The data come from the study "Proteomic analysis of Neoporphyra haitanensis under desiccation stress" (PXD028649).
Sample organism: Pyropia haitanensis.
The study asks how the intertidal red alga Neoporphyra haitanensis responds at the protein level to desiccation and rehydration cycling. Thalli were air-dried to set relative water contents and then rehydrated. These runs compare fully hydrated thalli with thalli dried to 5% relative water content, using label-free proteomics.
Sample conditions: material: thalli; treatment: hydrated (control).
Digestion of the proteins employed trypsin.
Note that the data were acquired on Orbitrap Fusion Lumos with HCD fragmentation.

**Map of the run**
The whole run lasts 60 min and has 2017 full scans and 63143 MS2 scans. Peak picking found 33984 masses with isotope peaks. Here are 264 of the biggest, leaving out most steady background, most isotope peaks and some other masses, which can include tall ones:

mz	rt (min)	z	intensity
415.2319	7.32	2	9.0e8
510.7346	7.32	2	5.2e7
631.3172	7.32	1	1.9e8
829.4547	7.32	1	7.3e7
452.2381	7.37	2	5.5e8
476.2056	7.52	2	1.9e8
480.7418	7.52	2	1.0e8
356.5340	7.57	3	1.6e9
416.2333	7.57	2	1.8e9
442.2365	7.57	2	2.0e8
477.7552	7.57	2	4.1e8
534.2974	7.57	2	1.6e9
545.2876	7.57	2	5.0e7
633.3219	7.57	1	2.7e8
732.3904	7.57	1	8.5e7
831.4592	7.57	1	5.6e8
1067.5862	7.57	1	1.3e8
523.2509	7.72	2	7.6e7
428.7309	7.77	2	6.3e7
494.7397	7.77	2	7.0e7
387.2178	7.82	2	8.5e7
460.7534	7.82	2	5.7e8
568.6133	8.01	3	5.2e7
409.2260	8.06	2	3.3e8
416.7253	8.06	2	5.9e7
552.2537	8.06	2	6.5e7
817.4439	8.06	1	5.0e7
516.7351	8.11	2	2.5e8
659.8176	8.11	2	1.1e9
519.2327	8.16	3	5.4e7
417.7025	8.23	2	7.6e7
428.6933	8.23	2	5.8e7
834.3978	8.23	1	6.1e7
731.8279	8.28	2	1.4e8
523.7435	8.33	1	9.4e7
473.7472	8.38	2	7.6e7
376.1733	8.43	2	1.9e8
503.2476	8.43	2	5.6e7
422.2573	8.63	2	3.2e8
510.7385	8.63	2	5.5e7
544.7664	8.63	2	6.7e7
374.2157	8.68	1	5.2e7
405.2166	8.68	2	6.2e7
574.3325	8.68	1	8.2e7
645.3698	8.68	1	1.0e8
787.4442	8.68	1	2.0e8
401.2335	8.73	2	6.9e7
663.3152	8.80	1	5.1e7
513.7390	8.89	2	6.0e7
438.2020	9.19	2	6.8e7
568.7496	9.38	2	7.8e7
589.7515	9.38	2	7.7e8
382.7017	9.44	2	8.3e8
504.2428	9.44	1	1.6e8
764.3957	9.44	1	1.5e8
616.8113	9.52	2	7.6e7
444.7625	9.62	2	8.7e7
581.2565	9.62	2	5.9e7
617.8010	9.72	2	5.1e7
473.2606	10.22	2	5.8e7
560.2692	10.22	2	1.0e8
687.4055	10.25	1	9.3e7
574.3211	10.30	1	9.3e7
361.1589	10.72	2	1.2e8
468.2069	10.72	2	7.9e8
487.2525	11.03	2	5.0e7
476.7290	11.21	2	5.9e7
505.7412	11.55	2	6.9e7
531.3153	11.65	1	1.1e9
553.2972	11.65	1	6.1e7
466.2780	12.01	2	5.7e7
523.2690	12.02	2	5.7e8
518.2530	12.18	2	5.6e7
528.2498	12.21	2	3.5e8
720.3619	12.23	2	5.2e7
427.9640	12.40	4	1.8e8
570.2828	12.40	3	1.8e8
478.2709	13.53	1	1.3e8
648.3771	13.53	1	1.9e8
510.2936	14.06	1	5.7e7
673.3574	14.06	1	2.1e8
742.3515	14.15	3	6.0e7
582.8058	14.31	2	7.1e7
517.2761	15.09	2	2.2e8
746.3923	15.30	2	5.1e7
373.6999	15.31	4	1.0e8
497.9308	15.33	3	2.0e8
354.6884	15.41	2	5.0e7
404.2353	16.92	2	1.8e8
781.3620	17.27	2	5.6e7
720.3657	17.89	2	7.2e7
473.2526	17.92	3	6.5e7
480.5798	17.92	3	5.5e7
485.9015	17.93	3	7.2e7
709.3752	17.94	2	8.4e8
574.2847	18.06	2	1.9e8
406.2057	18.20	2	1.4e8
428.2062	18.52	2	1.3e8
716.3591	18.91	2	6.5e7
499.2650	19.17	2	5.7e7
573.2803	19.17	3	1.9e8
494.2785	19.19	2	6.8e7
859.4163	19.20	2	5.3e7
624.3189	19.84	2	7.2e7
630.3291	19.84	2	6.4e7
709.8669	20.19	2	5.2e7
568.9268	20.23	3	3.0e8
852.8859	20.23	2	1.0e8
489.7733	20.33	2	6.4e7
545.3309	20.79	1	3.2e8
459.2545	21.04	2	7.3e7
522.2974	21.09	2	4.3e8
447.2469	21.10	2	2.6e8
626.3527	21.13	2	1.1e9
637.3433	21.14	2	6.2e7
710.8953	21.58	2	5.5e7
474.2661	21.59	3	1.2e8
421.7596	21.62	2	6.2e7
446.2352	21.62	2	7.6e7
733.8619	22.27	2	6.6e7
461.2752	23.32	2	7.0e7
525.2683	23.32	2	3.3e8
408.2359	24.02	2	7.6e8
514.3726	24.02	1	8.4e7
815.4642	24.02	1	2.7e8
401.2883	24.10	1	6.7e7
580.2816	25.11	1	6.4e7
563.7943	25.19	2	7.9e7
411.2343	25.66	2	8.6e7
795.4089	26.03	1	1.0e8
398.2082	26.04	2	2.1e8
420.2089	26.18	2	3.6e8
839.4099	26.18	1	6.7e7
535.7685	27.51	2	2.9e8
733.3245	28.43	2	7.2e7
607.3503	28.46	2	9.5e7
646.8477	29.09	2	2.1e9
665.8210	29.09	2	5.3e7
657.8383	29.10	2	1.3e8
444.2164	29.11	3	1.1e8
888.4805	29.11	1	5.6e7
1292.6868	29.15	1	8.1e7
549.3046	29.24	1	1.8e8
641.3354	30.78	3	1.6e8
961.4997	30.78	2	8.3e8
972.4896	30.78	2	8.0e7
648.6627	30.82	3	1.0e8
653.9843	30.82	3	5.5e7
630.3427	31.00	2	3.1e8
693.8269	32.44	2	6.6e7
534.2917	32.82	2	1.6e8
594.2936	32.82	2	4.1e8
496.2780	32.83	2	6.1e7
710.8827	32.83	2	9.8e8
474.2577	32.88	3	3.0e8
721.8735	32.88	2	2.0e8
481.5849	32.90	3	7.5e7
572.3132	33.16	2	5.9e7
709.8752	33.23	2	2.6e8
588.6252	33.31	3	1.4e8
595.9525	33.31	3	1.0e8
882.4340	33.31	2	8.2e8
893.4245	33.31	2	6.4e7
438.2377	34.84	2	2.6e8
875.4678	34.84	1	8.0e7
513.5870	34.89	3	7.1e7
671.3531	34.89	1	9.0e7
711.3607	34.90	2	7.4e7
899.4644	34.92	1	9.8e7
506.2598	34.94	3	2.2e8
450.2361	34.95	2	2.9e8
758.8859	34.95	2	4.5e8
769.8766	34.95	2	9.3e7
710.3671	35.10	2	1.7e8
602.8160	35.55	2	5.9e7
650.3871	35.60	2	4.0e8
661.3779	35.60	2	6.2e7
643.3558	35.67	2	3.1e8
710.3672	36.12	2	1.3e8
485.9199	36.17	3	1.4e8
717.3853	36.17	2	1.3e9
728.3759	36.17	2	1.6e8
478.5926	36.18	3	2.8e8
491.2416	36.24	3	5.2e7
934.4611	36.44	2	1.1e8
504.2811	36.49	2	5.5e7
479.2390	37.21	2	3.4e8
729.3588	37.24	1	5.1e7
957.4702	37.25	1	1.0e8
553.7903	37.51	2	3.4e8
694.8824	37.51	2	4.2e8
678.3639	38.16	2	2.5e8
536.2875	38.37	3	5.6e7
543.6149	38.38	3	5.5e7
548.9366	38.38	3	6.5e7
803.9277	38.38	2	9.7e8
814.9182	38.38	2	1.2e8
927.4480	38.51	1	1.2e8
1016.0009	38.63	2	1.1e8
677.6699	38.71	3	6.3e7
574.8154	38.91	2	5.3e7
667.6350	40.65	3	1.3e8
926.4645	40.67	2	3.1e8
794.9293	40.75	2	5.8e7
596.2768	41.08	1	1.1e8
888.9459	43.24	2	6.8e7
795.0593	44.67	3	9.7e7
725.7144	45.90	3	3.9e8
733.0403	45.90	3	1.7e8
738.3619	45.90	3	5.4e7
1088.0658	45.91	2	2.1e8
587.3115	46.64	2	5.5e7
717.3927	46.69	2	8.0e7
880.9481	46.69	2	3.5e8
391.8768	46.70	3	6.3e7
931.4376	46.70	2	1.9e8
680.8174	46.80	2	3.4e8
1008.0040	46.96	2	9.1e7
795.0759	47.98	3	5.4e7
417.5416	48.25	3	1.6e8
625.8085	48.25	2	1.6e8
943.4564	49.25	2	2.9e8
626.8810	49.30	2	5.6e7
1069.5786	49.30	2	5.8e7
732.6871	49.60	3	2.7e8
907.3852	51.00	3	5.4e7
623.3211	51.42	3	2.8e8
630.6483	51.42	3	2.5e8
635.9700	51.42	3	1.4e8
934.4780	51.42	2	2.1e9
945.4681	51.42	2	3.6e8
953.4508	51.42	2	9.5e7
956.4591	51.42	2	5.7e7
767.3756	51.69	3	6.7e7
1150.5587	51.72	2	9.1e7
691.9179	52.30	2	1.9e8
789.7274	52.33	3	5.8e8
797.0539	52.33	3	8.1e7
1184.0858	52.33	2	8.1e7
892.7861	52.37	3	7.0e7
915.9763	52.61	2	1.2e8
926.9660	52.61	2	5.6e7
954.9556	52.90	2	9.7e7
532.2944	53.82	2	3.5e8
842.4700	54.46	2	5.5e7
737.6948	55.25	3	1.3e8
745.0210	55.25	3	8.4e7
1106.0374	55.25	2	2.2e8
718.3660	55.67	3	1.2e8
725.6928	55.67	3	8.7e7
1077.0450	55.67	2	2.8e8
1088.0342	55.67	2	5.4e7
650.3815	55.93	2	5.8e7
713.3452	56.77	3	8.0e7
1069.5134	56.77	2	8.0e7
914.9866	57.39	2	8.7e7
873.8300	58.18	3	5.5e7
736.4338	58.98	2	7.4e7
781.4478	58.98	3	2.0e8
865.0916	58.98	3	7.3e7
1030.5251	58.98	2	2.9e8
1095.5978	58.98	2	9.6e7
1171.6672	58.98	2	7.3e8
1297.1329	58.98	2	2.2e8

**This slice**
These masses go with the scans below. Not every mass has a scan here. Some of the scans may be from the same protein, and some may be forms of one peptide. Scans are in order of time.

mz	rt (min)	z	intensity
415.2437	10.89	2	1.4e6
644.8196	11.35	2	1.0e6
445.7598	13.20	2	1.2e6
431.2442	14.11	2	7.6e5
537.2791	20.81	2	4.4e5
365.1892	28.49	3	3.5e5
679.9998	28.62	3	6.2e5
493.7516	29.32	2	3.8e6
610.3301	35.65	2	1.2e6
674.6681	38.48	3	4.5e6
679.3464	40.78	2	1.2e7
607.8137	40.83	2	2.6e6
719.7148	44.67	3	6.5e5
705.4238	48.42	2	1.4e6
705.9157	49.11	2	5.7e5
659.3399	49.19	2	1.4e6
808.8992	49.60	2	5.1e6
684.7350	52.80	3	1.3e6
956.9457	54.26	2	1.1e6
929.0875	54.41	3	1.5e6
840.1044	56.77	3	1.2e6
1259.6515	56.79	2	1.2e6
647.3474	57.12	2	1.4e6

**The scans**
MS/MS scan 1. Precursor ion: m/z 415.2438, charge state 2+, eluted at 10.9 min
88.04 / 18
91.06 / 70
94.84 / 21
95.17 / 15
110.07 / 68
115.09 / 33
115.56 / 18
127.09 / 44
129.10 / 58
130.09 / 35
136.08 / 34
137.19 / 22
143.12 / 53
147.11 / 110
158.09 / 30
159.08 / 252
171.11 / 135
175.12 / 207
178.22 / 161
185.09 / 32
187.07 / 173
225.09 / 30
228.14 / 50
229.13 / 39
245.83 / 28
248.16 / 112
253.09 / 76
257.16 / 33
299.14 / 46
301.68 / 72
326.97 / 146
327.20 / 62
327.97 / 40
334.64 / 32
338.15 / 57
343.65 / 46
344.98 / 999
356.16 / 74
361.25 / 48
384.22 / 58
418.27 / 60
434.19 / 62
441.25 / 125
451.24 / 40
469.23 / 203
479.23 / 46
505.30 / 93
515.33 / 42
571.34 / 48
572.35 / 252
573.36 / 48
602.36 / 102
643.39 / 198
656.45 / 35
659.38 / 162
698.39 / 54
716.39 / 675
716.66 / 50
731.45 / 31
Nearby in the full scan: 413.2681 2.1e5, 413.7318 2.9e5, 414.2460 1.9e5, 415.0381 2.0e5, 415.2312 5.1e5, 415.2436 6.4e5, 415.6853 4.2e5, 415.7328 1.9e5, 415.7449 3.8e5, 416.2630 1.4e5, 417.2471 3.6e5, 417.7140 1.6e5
Ion assignments:
y8	716.39
b6	469.23
y7	659.38
b2	171.11
a6	441.25
y2	248.16
y1	147.11
y6	602.36
y5	505.30
y6++	301.68
y4	418.27
y1-H2O	129.10
y8-H2O	698.39
a2	143.12
b3	228.14
y3	361.25
internal GGPS	299.14
y1-NH3	130.09
ID: IGGPSGITK (confidence 99%)
Protein: Uncharacterized protein (I4F81_000204, A0ACC3BI88, Pyropia yezoensis)

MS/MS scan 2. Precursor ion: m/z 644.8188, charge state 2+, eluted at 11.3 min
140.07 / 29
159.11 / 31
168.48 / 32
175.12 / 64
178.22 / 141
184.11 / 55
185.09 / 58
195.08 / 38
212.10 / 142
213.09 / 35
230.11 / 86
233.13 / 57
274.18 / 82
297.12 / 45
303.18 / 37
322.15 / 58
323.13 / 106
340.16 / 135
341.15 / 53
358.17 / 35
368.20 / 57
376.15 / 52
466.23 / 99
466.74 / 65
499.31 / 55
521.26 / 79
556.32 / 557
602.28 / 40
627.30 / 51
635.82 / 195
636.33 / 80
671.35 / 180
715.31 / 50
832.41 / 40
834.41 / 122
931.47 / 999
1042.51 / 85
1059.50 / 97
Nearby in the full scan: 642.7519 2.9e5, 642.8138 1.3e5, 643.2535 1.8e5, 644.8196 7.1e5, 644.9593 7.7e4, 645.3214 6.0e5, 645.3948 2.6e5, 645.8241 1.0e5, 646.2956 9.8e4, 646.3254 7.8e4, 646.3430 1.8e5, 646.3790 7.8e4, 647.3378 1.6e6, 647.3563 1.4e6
Ion assignments:
y8	931.47
y5	556.32
precursor-H2O++	635.82
y6	671.35
b2-H2O	212.10
b3-H2O	340.16
y7	834.41
y8++	466.23
y9	1059.50
b2	230.11
y9-NH3	1042.51
y1	175.12
internal PYN(+0.98)	376.15
b6-H2O	715.31
y2	303.18
b2-NH3	213.09
b3	358.17
ID: QTQPYN(+0.98)GPVQR (confidence 99%)
Protein: Uncharacterized protein (I4F81_000204, A0ACC3BI88, Pyropia yezoensis)

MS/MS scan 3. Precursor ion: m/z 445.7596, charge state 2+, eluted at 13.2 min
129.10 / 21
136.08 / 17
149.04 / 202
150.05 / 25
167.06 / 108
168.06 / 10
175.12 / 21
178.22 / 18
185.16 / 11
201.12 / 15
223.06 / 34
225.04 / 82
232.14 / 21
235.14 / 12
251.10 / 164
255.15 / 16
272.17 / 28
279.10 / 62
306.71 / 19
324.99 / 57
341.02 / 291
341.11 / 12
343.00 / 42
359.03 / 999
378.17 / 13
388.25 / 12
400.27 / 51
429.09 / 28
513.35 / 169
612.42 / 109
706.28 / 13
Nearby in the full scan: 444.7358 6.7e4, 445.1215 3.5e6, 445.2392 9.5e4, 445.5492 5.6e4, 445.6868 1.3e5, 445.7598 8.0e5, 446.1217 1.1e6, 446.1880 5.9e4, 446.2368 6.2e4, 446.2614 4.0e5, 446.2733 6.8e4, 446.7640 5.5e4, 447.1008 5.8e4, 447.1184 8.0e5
Ion assignments:
y4	513.35
a2	251.10
y5	612.42
b2	279.10
y3	400.27
y2	272.17
y1	175.12
y5++	306.71
imm Y	136.08
y2-NH3	255.15
b3	378.17
y6++	388.25
ID: DYVLKPR (confidence 99%)
Protein: Uncharacterized protein (I4F81_007265, A0ACC3C347, Pyropia yezoensis)

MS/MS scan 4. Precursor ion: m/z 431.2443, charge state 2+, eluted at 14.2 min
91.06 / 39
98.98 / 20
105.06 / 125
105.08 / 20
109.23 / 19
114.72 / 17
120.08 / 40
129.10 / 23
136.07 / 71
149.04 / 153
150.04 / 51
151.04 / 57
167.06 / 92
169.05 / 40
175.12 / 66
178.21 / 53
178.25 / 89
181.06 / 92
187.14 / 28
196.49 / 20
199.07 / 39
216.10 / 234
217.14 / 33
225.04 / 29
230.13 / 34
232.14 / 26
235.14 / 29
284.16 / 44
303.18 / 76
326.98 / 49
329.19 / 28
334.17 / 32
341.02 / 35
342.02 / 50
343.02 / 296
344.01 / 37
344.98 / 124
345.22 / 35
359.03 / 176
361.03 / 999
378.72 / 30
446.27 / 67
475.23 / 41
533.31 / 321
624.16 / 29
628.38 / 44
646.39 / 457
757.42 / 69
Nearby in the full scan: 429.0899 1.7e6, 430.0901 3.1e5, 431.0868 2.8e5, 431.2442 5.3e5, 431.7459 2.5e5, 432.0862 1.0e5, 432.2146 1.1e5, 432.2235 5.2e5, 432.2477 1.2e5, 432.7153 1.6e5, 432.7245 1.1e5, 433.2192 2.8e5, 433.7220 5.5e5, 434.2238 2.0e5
Ion assignments:
y6	646.39
y5	533.31
b2	216.10
y7-NH3	757.42
y4	446.27
y1	175.12
y6-H2O	628.38
b2-NH3	199.07
y3	345.22
y7-H2O++	378.72
b3	329.19
y2	232.14
ID: SQLSTLGR (confidence 99%)
Protein: Uncharacterized protein (I4F81_000204, A0ACC3BI88, Pyropia yezoensis)

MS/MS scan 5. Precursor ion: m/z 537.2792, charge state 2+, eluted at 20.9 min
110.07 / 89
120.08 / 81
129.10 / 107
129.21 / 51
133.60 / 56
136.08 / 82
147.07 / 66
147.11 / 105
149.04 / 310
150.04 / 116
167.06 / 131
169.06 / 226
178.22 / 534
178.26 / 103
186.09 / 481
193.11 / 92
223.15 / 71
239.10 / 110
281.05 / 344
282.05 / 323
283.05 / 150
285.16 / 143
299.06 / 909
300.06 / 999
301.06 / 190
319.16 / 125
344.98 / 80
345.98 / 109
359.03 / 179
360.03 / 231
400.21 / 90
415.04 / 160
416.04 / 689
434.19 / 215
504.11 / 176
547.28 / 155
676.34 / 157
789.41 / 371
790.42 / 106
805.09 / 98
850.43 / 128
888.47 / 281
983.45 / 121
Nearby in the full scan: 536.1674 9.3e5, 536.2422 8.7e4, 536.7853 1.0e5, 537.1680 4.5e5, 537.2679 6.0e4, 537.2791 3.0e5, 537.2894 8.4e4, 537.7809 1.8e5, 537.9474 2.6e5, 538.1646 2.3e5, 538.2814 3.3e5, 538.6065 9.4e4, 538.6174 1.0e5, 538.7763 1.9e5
Ion assignments:
b2	186.09
y7	789.41
y8	888.47
b2-NH3	169.06
y4	434.19
y5	547.28
b3	285.16
y3	319.16
y1-H2O	129.10
y1	147.11
ID: GQVLEIN(+0.98)GDK (confidence 99%)
Protein: Uncharacterized protein (I4F81_007265, A0ACC3C347, Pyropia yezoensis)

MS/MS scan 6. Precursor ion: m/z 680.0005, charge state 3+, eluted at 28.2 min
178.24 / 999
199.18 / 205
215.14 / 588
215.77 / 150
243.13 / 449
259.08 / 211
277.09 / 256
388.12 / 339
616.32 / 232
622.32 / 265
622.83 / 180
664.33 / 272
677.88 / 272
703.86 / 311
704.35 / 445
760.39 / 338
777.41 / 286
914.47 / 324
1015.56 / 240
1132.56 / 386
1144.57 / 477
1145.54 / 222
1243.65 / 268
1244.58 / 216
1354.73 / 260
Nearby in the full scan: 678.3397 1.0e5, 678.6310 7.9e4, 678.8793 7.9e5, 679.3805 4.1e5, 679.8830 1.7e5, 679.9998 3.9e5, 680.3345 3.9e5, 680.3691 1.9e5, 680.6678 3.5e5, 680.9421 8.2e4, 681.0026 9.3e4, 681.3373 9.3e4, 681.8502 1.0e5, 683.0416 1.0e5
Ion assignments:
a2	215.14
y10	1144.57
b2	243.13
y12++ 13C	704.35
y13++	760.39
y8	914.47
y12++	703.86
y7	777.41
y6	664.33
y11++	622.32
internal EM(+15.99)	277.09
internal EM(+15.99)-H2O	259.08
ID: LEEM(+15.99)IYVETHLNNTSTK (confidence 99%)
Protein: Uncharacterized protein (I4F81_005541, A0ACC3BYM7, Pyropia yezoensis)

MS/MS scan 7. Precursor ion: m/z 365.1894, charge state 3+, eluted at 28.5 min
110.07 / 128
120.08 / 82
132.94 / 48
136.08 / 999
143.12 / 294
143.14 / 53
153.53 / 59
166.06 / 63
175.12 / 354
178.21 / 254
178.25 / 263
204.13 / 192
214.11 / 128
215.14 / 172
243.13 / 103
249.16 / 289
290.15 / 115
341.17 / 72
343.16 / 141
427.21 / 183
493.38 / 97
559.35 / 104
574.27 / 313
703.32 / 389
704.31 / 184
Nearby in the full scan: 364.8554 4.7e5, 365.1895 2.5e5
Ion assignments:
imm Y	136.08
y5	703.32
y1	175.12
y4	574.27
a2	249.16
y3	427.21
internal LE-CO	215.14
y5-H2O++	343.16
y3++	214.11
imm H	110.07
y2	290.15
internal LE	243.13
imm F	120.08
ID: LYLEFHDR isolated at M+1 (confidence 99%)
Protein: Uncharacterized protein (I4F81_007265, A0ACC3C347, Pyropia yezoensis)

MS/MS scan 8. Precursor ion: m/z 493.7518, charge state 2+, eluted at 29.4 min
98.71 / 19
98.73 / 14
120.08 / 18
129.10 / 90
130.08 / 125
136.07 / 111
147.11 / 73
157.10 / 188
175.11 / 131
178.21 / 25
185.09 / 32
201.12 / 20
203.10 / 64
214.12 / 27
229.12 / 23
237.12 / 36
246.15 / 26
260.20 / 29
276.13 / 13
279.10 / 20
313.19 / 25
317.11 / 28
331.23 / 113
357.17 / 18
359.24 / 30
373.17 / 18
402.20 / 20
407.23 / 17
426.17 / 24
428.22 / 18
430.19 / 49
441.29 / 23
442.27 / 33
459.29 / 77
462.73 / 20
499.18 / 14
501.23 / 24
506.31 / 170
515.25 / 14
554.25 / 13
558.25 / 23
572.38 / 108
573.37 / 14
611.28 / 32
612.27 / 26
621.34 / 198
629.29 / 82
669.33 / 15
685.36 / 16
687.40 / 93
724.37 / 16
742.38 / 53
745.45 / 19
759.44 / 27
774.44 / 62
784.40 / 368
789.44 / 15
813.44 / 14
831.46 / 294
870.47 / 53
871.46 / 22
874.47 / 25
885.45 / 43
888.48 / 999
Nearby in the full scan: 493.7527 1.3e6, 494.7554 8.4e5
Ion assignments:
y6	784.40
y5	621.34
y4	506.31
a2	175.11
imm Y	136.07
b2	203.10
y7	885.45
b2-H2O	185.09
y3	359.24
y2	246.15
imm F	120.08
ID: TTYDFIAR (confidence 99%)
Protein: Uncharacterized protein (I4F81_010170, A0ACC3CCF9, Pyropia yezoensis)

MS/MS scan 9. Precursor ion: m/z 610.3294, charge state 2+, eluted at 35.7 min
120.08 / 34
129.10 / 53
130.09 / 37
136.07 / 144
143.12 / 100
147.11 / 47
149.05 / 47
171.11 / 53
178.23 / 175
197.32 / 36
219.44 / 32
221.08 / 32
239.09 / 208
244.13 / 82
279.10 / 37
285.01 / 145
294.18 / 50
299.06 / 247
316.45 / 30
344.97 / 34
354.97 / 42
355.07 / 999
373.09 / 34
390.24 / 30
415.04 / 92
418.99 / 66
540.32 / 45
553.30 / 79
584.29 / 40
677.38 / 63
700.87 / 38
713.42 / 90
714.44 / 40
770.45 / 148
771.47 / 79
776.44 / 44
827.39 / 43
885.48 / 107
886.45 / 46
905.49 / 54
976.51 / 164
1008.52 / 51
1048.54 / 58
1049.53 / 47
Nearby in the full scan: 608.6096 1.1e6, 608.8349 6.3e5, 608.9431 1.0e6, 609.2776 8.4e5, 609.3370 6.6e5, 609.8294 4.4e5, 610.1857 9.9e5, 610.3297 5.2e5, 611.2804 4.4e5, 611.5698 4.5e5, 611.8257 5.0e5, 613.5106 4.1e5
Ion assignments:
y8	976.51
b3	244.13
y5	677.38
y7	905.49
y1-H2O	129.10
y2	294.18
y1	147.11
y4	540.32
y6	776.44
b8	827.39
y1-NH3	130.09
imm F	120.08
ID: SGVAEVHFVFK (confidence 99%)
Protein: Uncharacterized protein (I4F81_000204, A0ACC3BI88, Pyropia yezoensis)

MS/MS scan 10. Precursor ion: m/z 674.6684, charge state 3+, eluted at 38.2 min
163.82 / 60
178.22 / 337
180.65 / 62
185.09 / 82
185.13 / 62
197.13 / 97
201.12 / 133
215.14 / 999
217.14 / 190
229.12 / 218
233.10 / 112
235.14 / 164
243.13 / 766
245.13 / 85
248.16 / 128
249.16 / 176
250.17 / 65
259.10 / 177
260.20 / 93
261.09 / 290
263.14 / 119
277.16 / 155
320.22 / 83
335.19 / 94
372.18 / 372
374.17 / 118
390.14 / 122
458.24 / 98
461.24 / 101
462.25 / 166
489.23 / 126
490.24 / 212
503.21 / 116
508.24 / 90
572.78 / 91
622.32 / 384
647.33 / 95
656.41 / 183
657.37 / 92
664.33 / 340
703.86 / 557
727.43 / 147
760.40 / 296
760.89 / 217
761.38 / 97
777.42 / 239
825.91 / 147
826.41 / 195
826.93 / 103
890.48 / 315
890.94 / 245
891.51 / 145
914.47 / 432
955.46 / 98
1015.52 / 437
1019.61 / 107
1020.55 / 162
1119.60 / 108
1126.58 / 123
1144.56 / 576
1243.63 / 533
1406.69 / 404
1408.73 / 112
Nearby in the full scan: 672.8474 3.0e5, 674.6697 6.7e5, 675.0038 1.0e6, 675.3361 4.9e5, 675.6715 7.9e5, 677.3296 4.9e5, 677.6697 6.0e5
Compared with scan 6, this peptide measures about 16.00 Da lighter. The peaks in common include scan 6's b2, y6, y7, y8, y10, y11++, y12++ and y13++.
Ion assignments:
a2	215.14
b2	243.13
y10	1144.56
y12++	703.86
y11	1243.63
y9	1015.52
y8	914.47
y12	1406.69
y11++	622.32
b3	372.18
y6	664.33
y13++	760.40
internal EM	261.09
y7	777.42
internal VE	229.12
y14++ 13C	826.41
internal EE	259.10
internal YV-CO	235.14
y14++	825.91
internal VE-CO	201.12
y2	248.16
internal YV	263.14
internal EM-CO	233.10
y3	335.19
y10++	572.78
ID: LEEMIYVETHLNNTSTK (confidence 99%)
Protein: Uncharacterized protein (I4F81_005541, A0ACC3BYM7, Pyropia yezoensis)

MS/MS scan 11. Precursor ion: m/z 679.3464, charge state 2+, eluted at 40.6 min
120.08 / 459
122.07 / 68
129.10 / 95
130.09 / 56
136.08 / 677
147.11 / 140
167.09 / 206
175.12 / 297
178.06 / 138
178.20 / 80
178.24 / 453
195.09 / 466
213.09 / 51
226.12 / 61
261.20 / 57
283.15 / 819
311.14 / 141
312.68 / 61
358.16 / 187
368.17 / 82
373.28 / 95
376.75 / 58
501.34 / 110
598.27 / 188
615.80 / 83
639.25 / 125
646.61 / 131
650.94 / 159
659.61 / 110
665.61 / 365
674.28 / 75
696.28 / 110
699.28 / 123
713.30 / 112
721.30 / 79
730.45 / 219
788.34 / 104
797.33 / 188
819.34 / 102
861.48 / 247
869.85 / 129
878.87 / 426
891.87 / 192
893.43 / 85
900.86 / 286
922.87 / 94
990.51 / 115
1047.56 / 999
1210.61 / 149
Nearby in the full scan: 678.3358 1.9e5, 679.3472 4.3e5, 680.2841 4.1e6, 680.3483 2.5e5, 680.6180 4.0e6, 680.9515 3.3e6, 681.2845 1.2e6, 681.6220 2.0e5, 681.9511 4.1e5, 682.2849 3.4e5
Ion assignments:
y9	1047.56
a2	283.15
imm Y	136.08
imm F	120.08
y7	861.48
y6	730.45
y10	1210.61
b2	311.14
y1	147.11
y4	501.34
y3	373.28
y1-H2O	129.10
b3	368.17
y1-NH3	130.09
ID: FYGEMTQQLLK (confidence 99%)
Protein: Uncharacterized protein (I4F81_005541, A0ACC3BYM7, Pyropia yezoensis)

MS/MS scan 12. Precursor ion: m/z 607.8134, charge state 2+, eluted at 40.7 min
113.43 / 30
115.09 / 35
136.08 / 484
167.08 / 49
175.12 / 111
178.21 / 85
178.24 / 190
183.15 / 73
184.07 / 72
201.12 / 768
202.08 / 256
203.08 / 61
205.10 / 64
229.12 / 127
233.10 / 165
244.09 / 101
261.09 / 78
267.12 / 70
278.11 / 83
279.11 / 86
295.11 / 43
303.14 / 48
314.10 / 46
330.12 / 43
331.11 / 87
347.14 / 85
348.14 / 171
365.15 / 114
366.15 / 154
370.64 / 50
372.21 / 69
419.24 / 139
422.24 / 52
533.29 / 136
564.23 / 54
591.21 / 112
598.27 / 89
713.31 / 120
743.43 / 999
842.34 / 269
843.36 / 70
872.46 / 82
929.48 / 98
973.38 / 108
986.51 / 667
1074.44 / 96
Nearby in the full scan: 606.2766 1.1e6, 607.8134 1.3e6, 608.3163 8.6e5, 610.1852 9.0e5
Ion assignments:
y6	743.43
a2	201.12
y9	986.51
y3	419.24
y4	533.29
b2	229.12
y1	175.12
y8	929.48
y7	872.46
y6++	372.21
internal PINP	422.24
ID: DIGGEPINPFR (confidence 99%)
Protein: Uncharacterized protein (I4F81_007265, A0ACC3C347, Pyropia yezoensis)

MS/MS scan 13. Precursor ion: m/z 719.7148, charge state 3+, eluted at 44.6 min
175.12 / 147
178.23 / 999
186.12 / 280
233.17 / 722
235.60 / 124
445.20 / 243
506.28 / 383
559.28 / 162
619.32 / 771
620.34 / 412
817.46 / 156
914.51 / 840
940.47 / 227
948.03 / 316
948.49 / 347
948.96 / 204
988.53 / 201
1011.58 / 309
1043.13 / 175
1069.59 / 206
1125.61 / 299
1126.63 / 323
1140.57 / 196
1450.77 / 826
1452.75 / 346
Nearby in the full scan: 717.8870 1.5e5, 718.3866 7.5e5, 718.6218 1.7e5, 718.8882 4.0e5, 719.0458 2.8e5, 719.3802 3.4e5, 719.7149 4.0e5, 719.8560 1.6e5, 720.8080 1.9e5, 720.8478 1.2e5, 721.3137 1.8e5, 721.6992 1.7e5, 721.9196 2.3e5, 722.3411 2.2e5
Ion assignments:
y8	914.51
y14	1450.77
y5	619.32
a2	233.17
y9++	506.28
y9	1011.58
y11	1125.61
internal GK	186.12
y7	817.46
y1	175.12
ID: IFN(+0.98)GSGKPIDGGPPVVPEAFR isolated at M+2 (confidence 90%)
Protein: Uncharacterized protein (I4F81_007265, A0ACC3C347, Pyropia yezoensis)

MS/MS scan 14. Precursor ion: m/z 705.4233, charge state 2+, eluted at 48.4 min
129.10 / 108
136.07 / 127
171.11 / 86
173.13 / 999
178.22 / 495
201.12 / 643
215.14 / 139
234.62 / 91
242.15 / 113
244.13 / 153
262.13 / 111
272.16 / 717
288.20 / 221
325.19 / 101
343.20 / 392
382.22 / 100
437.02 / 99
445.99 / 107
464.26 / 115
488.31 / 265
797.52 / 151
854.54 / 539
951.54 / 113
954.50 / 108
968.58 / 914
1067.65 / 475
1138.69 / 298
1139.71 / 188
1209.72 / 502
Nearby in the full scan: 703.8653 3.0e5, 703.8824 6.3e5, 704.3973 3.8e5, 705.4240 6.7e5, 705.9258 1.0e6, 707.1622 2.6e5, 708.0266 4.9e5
Ion assignments:
a2	173.13
y9	968.58
b3	272.16
b2	201.12
y8	854.54
y12	1209.72
y10	1067.65
b4	343.20
y11	1138.69
y4	488.31
y2-H2O	244.13
y7	797.52
internal VAA	242.15
y1-H2O	129.10
b4-H2O	325.19
internal VA	171.11
ID: TVAAVNGPLVILDK (confidence 99%)
Protein: Uncharacterized protein (I4F81_007265, A0ACC3C347, Pyropia yezoensis)

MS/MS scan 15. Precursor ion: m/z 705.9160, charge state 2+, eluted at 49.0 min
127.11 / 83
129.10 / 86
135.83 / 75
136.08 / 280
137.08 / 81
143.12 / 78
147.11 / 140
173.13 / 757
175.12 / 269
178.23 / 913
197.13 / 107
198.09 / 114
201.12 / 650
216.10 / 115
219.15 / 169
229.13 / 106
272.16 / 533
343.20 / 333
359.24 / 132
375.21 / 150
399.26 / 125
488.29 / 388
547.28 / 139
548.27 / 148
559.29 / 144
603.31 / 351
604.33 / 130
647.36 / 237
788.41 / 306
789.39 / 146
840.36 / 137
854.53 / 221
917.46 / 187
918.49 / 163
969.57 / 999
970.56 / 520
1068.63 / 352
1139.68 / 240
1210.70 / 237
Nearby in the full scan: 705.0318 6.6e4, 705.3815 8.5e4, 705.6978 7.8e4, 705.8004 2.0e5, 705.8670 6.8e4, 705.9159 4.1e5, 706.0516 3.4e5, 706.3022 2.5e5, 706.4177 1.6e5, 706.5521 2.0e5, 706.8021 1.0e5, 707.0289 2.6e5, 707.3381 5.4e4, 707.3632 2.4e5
Against scan 14, this peptide measures about 0.99 Da heavier. Shared peaks include scan 14's b2, b3, b4 and y8. Moved by the same mass: scan 14's y9 to 969.57, y10 to 1068.63, y11 to 1139.68, y12 to 1210.70.
Ion assignments:
y9	969.57
a2	173.13
b2	201.12
b3	272.16
y10	1068.63
b4	343.20
y11	1139.68
y12	1210.70
y8	854.53
y1	147.11
y7++	399.26
y1-H2O	129.10
ID: TVAAVN(+0.98)GPLVILDK (confidence 99%)
Protein: Uncharacterized protein (I4F81_007265, A0ACC3C347, Pyropia yezoensis)

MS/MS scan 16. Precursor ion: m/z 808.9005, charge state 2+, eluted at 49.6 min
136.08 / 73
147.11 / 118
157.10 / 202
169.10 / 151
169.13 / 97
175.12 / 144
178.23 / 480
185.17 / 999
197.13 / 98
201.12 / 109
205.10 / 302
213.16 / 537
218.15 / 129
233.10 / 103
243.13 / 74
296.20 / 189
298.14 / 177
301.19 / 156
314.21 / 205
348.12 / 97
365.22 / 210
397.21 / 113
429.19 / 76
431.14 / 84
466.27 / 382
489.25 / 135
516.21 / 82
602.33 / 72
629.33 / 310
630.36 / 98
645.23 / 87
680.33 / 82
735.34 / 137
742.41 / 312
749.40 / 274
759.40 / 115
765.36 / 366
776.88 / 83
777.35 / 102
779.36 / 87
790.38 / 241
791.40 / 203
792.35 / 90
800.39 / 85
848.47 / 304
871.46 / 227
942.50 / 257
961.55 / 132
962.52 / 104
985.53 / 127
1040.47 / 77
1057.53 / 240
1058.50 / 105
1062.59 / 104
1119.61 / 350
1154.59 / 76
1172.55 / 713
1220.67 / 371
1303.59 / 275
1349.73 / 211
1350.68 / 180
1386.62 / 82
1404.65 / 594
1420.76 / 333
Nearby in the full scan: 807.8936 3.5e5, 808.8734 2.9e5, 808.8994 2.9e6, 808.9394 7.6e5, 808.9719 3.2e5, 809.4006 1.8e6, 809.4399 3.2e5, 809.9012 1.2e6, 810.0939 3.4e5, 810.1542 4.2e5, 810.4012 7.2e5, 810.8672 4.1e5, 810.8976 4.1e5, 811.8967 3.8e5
Ion assignments:
a2	185.17
y10	1172.55
y12	1404.65
b2	213.16
y4	466.27
y6	742.41
y5	629.33
internal TM-CO	205.10
y11	1303.59
y8	942.50
y9	1057.53
y7	871.46
y3	365.22
b3	314.21
b3-H2O	296.20
y2	218.15
y1	147.11
y2-NH3	201.12
internal TM	233.10
internal TMD	348.12
precursor-NH3++	800.39
y12-H2O	1386.62
imm Y	136.08
ID: LVTMDDAELYTFAK (confidence 99%)
Protein: Uncharacterized protein (I4F81_008778, A0ACC3C852, Pyropia yezoensis)

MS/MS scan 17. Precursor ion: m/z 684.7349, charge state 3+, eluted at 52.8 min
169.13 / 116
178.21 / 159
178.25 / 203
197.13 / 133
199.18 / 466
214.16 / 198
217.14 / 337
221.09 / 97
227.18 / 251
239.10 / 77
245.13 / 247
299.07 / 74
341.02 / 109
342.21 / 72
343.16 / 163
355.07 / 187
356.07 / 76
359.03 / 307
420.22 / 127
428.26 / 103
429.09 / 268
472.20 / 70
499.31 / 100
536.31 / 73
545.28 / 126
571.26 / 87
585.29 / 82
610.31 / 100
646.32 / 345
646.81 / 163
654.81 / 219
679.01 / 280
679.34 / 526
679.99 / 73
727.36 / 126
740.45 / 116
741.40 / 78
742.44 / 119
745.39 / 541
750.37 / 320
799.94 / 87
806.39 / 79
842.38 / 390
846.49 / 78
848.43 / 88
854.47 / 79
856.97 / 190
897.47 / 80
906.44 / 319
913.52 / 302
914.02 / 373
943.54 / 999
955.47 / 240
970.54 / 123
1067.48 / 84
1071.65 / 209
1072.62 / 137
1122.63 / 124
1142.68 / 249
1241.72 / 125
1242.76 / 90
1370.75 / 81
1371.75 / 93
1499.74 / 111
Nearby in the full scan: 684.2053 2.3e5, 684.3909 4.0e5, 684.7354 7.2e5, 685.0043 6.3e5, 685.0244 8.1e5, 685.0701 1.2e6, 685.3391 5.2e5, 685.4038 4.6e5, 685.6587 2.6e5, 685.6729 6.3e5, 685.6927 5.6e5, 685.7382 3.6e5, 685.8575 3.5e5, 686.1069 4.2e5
Ion assignments:
y9	943.54
a2	199.18
y17++ 13C	914.02
y17++	913.52
b2	227.18
y11	1142.68
y10	1071.65
y16++	856.97
internal LND	343.16
y12	1241.72
y14++	742.44
y4	428.26
y5	499.31
y15++	799.94
y8	846.49
y10++	536.31
ID: LLLNDLEVAKPTVFAGVPR (confidence 99%)
Protein: Uncharacterized protein (I4F81_010170, A0ACC3CCF9, Pyropia yezoensis)

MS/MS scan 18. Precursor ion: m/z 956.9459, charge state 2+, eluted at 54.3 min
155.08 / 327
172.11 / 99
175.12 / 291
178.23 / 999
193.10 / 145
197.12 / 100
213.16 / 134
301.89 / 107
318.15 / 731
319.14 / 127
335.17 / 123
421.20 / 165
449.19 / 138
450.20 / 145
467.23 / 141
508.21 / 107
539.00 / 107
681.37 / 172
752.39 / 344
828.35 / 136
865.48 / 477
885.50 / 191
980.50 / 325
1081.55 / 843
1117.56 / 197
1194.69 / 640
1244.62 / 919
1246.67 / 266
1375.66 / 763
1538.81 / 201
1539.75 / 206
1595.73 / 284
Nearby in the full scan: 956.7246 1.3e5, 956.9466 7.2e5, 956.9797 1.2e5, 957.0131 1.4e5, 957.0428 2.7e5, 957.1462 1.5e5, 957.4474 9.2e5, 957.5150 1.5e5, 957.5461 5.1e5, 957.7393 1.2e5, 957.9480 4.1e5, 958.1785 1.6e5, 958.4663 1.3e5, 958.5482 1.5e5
Ion assignments:
y10	1244.62
y9	1081.55
y11	1375.66
b3	318.15
y7	865.48
y6	752.39
internal PG	155.08
y8	980.50
y1	175.12
y13	1595.73
a2	193.10
y3-NH3	450.20
y3	467.23
internal PGYM	449.19
ID: GYPGYMYTDLATLYER (confidence 98%)
Protein: Uncharacterized protein (I4F81_007265, A0ACC3C347, Pyropia yezoensis)

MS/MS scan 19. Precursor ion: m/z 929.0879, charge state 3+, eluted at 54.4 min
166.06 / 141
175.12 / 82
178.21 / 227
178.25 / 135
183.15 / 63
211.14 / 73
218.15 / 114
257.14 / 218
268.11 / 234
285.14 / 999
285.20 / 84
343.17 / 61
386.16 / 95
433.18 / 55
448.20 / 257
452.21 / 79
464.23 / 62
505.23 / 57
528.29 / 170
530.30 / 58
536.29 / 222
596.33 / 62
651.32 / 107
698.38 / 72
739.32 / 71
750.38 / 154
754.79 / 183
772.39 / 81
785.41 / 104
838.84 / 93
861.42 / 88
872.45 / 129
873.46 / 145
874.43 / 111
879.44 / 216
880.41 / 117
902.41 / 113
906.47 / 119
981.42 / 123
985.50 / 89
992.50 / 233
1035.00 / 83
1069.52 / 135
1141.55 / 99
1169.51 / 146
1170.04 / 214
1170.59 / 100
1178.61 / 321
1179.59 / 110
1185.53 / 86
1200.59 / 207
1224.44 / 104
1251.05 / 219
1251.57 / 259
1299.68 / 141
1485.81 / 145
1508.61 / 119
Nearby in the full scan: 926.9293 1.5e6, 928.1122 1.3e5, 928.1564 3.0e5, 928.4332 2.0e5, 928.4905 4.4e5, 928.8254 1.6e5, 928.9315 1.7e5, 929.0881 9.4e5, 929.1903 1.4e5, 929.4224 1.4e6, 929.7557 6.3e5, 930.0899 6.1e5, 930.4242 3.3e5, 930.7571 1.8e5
Ion assignments:
b2	285.14
y11	1178.61
b3	448.20
y9	992.50
y5	536.29
y22++	1251.05
a2	257.14
b12++	754.79
y7	750.38
y21++	1169.51
b8	981.42
y2	218.15
y6	651.32
b14-H2O++	838.84
y8-H2O	861.42
y18++	1035.00
internal NEV	343.17
b4	505.23
ID: FHYGPDTYFDNEVSVLEVDGNFAK with a sodium ion in place of a proton (+21.982 Da); the site is not settled (confidence 90%)
Protein: Uncharacterized protein (I4F81_005541, A0ACC3BYM7, Pyropia yezoensis)

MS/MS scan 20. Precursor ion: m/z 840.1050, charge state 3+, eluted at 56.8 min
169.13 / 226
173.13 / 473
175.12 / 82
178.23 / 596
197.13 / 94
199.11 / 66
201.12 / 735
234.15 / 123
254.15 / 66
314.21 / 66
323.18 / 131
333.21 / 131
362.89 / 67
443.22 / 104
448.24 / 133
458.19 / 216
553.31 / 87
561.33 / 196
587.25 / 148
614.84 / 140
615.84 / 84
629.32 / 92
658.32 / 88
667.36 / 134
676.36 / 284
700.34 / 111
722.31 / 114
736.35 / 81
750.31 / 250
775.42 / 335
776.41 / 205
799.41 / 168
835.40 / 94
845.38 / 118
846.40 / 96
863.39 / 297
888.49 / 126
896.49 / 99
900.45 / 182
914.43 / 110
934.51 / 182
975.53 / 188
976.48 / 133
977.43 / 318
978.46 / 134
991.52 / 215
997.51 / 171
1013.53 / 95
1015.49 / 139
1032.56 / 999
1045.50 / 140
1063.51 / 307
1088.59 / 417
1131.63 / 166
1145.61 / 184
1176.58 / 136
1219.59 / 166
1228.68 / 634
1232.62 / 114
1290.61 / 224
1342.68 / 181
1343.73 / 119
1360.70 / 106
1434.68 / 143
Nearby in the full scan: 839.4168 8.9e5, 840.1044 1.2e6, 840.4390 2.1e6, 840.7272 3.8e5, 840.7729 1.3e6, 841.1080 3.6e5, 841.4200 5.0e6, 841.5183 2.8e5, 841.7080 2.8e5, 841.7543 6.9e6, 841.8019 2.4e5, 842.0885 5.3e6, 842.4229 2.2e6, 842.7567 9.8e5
Ion assignments:
y10	1032.56
b2	201.12
y12	1228.68
a2	173.13
y7	775.42
b10	1063.51
y6	676.36
internal PV-CO	169.13
b12	1290.61
y5	561.33
y9	975.53
y11	1131.63
y12++	614.84
b10-H2O	1045.50
b11	1176.58
y8	888.49
y2	234.15
internal DVDI	443.22
internal PV	197.13
b3	314.21
internal PT	199.11
ID: TVLPTSGDEYINPVGSLVDVDISK (confidence 99%)
Protein: Uncharacterized protein (I4F81_000204, A0ACC3BI88, Pyropia yezoensis)

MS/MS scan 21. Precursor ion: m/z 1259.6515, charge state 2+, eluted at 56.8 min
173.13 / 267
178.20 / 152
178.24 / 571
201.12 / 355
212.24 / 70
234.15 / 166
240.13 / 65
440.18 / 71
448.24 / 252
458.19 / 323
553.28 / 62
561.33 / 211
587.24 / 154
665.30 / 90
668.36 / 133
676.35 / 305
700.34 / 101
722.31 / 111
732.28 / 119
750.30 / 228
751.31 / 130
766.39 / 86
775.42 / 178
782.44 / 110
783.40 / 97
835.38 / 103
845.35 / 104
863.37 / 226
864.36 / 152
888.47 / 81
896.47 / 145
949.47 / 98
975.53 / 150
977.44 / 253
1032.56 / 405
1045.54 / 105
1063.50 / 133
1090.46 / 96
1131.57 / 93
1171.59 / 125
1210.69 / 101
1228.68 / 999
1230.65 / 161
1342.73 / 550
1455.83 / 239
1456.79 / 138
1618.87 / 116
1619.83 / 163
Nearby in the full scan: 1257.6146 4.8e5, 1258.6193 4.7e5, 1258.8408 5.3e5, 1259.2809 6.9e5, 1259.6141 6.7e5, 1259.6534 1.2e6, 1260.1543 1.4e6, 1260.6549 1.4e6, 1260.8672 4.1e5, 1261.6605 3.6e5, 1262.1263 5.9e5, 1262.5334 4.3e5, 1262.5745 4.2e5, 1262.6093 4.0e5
The same neutral mass as scan 20, in a different charge state and at about the same time. Recurring here: scan 20's b10, y2, y5, y6, y7, y9, y10 and y12.
Ion assignments:
y12	1228.68
y13	1342.73
y10	1032.56
b2	201.12
internal PTSGD	458.19
y6	676.35
a2	173.13
y14	1455.83
y5	561.33
y7	775.42
y2	234.15
y9	975.53
b10	1063.50
y15	1618.87
ID: TVLPTSGDEYINPVGSLVDVDISK (confidence 90%)
Protein: Uncharacterized protein (I4F81_000204, A0ACC3BI88, Pyropia yezoensis)

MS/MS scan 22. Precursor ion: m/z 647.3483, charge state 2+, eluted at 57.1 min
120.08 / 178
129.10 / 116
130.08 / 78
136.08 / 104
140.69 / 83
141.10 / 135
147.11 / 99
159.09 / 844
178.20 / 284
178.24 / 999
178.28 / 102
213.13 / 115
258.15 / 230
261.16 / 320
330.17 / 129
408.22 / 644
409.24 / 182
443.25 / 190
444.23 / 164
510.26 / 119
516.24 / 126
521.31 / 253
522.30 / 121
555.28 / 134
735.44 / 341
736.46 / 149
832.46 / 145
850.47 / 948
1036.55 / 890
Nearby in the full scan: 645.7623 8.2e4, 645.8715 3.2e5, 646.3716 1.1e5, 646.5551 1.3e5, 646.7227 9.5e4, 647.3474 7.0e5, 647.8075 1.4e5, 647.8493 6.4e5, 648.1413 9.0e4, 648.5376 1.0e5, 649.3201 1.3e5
Ion assignments:
y7	850.47
y8	1036.55
imm W	159.09
y3	408.22
y6	735.44
y2	261.16
y4	521.31
b3	258.15
internal DTLI	443.25
imm F	120.08
b4	444.23
y7-H2O	832.46
internal DTL	330.17
y8-NH3++	510.26
y1-H2O	129.10
y1	147.11
y1-NH3	130.08
ID: SGLWDTLIFNK (confidence 99%)
Protein: Uncharacterized protein (I4F81_010170, A0ACC3CCF9, Pyropia yezoensis)

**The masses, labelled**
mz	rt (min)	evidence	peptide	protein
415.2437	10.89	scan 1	IGGPSGITK	Uncharacterized protein (A0ACC3BI88)
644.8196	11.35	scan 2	QTQPYN(+0.98)GPVQR	Uncharacterized protein (A0ACC3BI88)
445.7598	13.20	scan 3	DYVLKPR	Uncharacterized protein (A0ACC3C347)
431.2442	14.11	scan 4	SQLSTLGR	Uncharacterized protein (A0ACC3BI88)
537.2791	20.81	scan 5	GQVLEIN(+0.98)GDK	Uncharacterized protein (A0ACC3C347)
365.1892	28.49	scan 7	LYLEFHDR isolated at M+1	Uncharacterized protein (A0ACC3C347)
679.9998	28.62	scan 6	LEEM(+15.99)IYVETHLNNTSTK	Uncharacterized protein (A0ACC3BYM7)
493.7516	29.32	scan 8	TTYDFIAR	Uncharacterized protein (A0ACC3CCF9)
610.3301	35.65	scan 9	SGVAEVHFVFK	Uncharacterized protein (A0ACC3BI88)
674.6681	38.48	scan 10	LEEMIYVETHLNNTSTK	Uncharacterized protein (A0ACC3BYM7)
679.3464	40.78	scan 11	FYGEMTQQLLK	Uncharacterized protein (A0ACC3BYM7)
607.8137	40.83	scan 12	DIGGEPINPFR	Uncharacterized protein (A0ACC3C347)
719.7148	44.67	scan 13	IFN(+0.98)GSGKPIDGGPPVVPEAFR isolated at M+2	Uncharacterized protein (A0ACC3C347)
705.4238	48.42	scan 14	TVAAVNGPLVILDK	Uncharacterized protein (A0ACC3C347)
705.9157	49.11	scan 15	TVAAVN(+0.98)GPLVILDK	Uncharacterized protein (A0ACC3C347)
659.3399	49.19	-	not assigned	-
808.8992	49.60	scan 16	LVTMDDAELYTFAK	Uncharacterized protein (A0ACC3C852)
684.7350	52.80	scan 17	LLLNDLEVAKPTVFAGVPR	Uncharacterized protein (A0ACC3CCF9)
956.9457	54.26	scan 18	GYPGYMYTDLATLYER	Uncharacterized protein (A0ACC3C347)
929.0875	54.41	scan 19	FHYGPDTYFDNEVSVLEVDGNFAK and a sodium ion in place of a proton (+21.982 Da), position not fixed by the fragments	Uncharacterized protein (A0ACC3BYM7)
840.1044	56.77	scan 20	TVLPTSGDEYINPVGSLVDVDISK	Uncharacterized protein (A0ACC3BI88)
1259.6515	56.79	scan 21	TVLPTSGDEYINPVGSLVDVDISK	Uncharacterized protein (A0ACC3BI88)
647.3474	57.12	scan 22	SGLWDTLIFNK	Uncharacterized protein (A0ACC3CCF9)

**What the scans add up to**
- Scans 1, 2, 4, 9, 20 and 21: 5 peptides of Uncharacterized protein (I4F81_000204, A0ACC3BI88, Pyropia yezoensis). These scans cover residues 890-900, 902-910, 937-944, 1005-1028 and 1084-1094 of its 1610 residues.
- Scans 3, 5, 7, 12, 13, 14, 15 and 18: 7 peptides of Uncharacterized protein (I4F81_007265, A0ACC3C347, Pyropia yezoensis). These scans cover residues 25-31, 36-49, 71-80, 118-149, 313-328 and 441-448 of its 508 residues.
- Scans 6, 10, 11 and 19: 3 peptides of Uncharacterized protein (I4F81_005541, A0ACC3BYM7, Pyropia yezoensis). These scans cover residues 294-345 of its 384 residues.
- Scans 8, 17 and 22: 3 peptides of Uncharacterized protein (I4F81_010170, A0ACC3CCF9, Pyropia yezoensis). These scans cover residues 45-52, 308-326 and 368-378 of its 667 residues.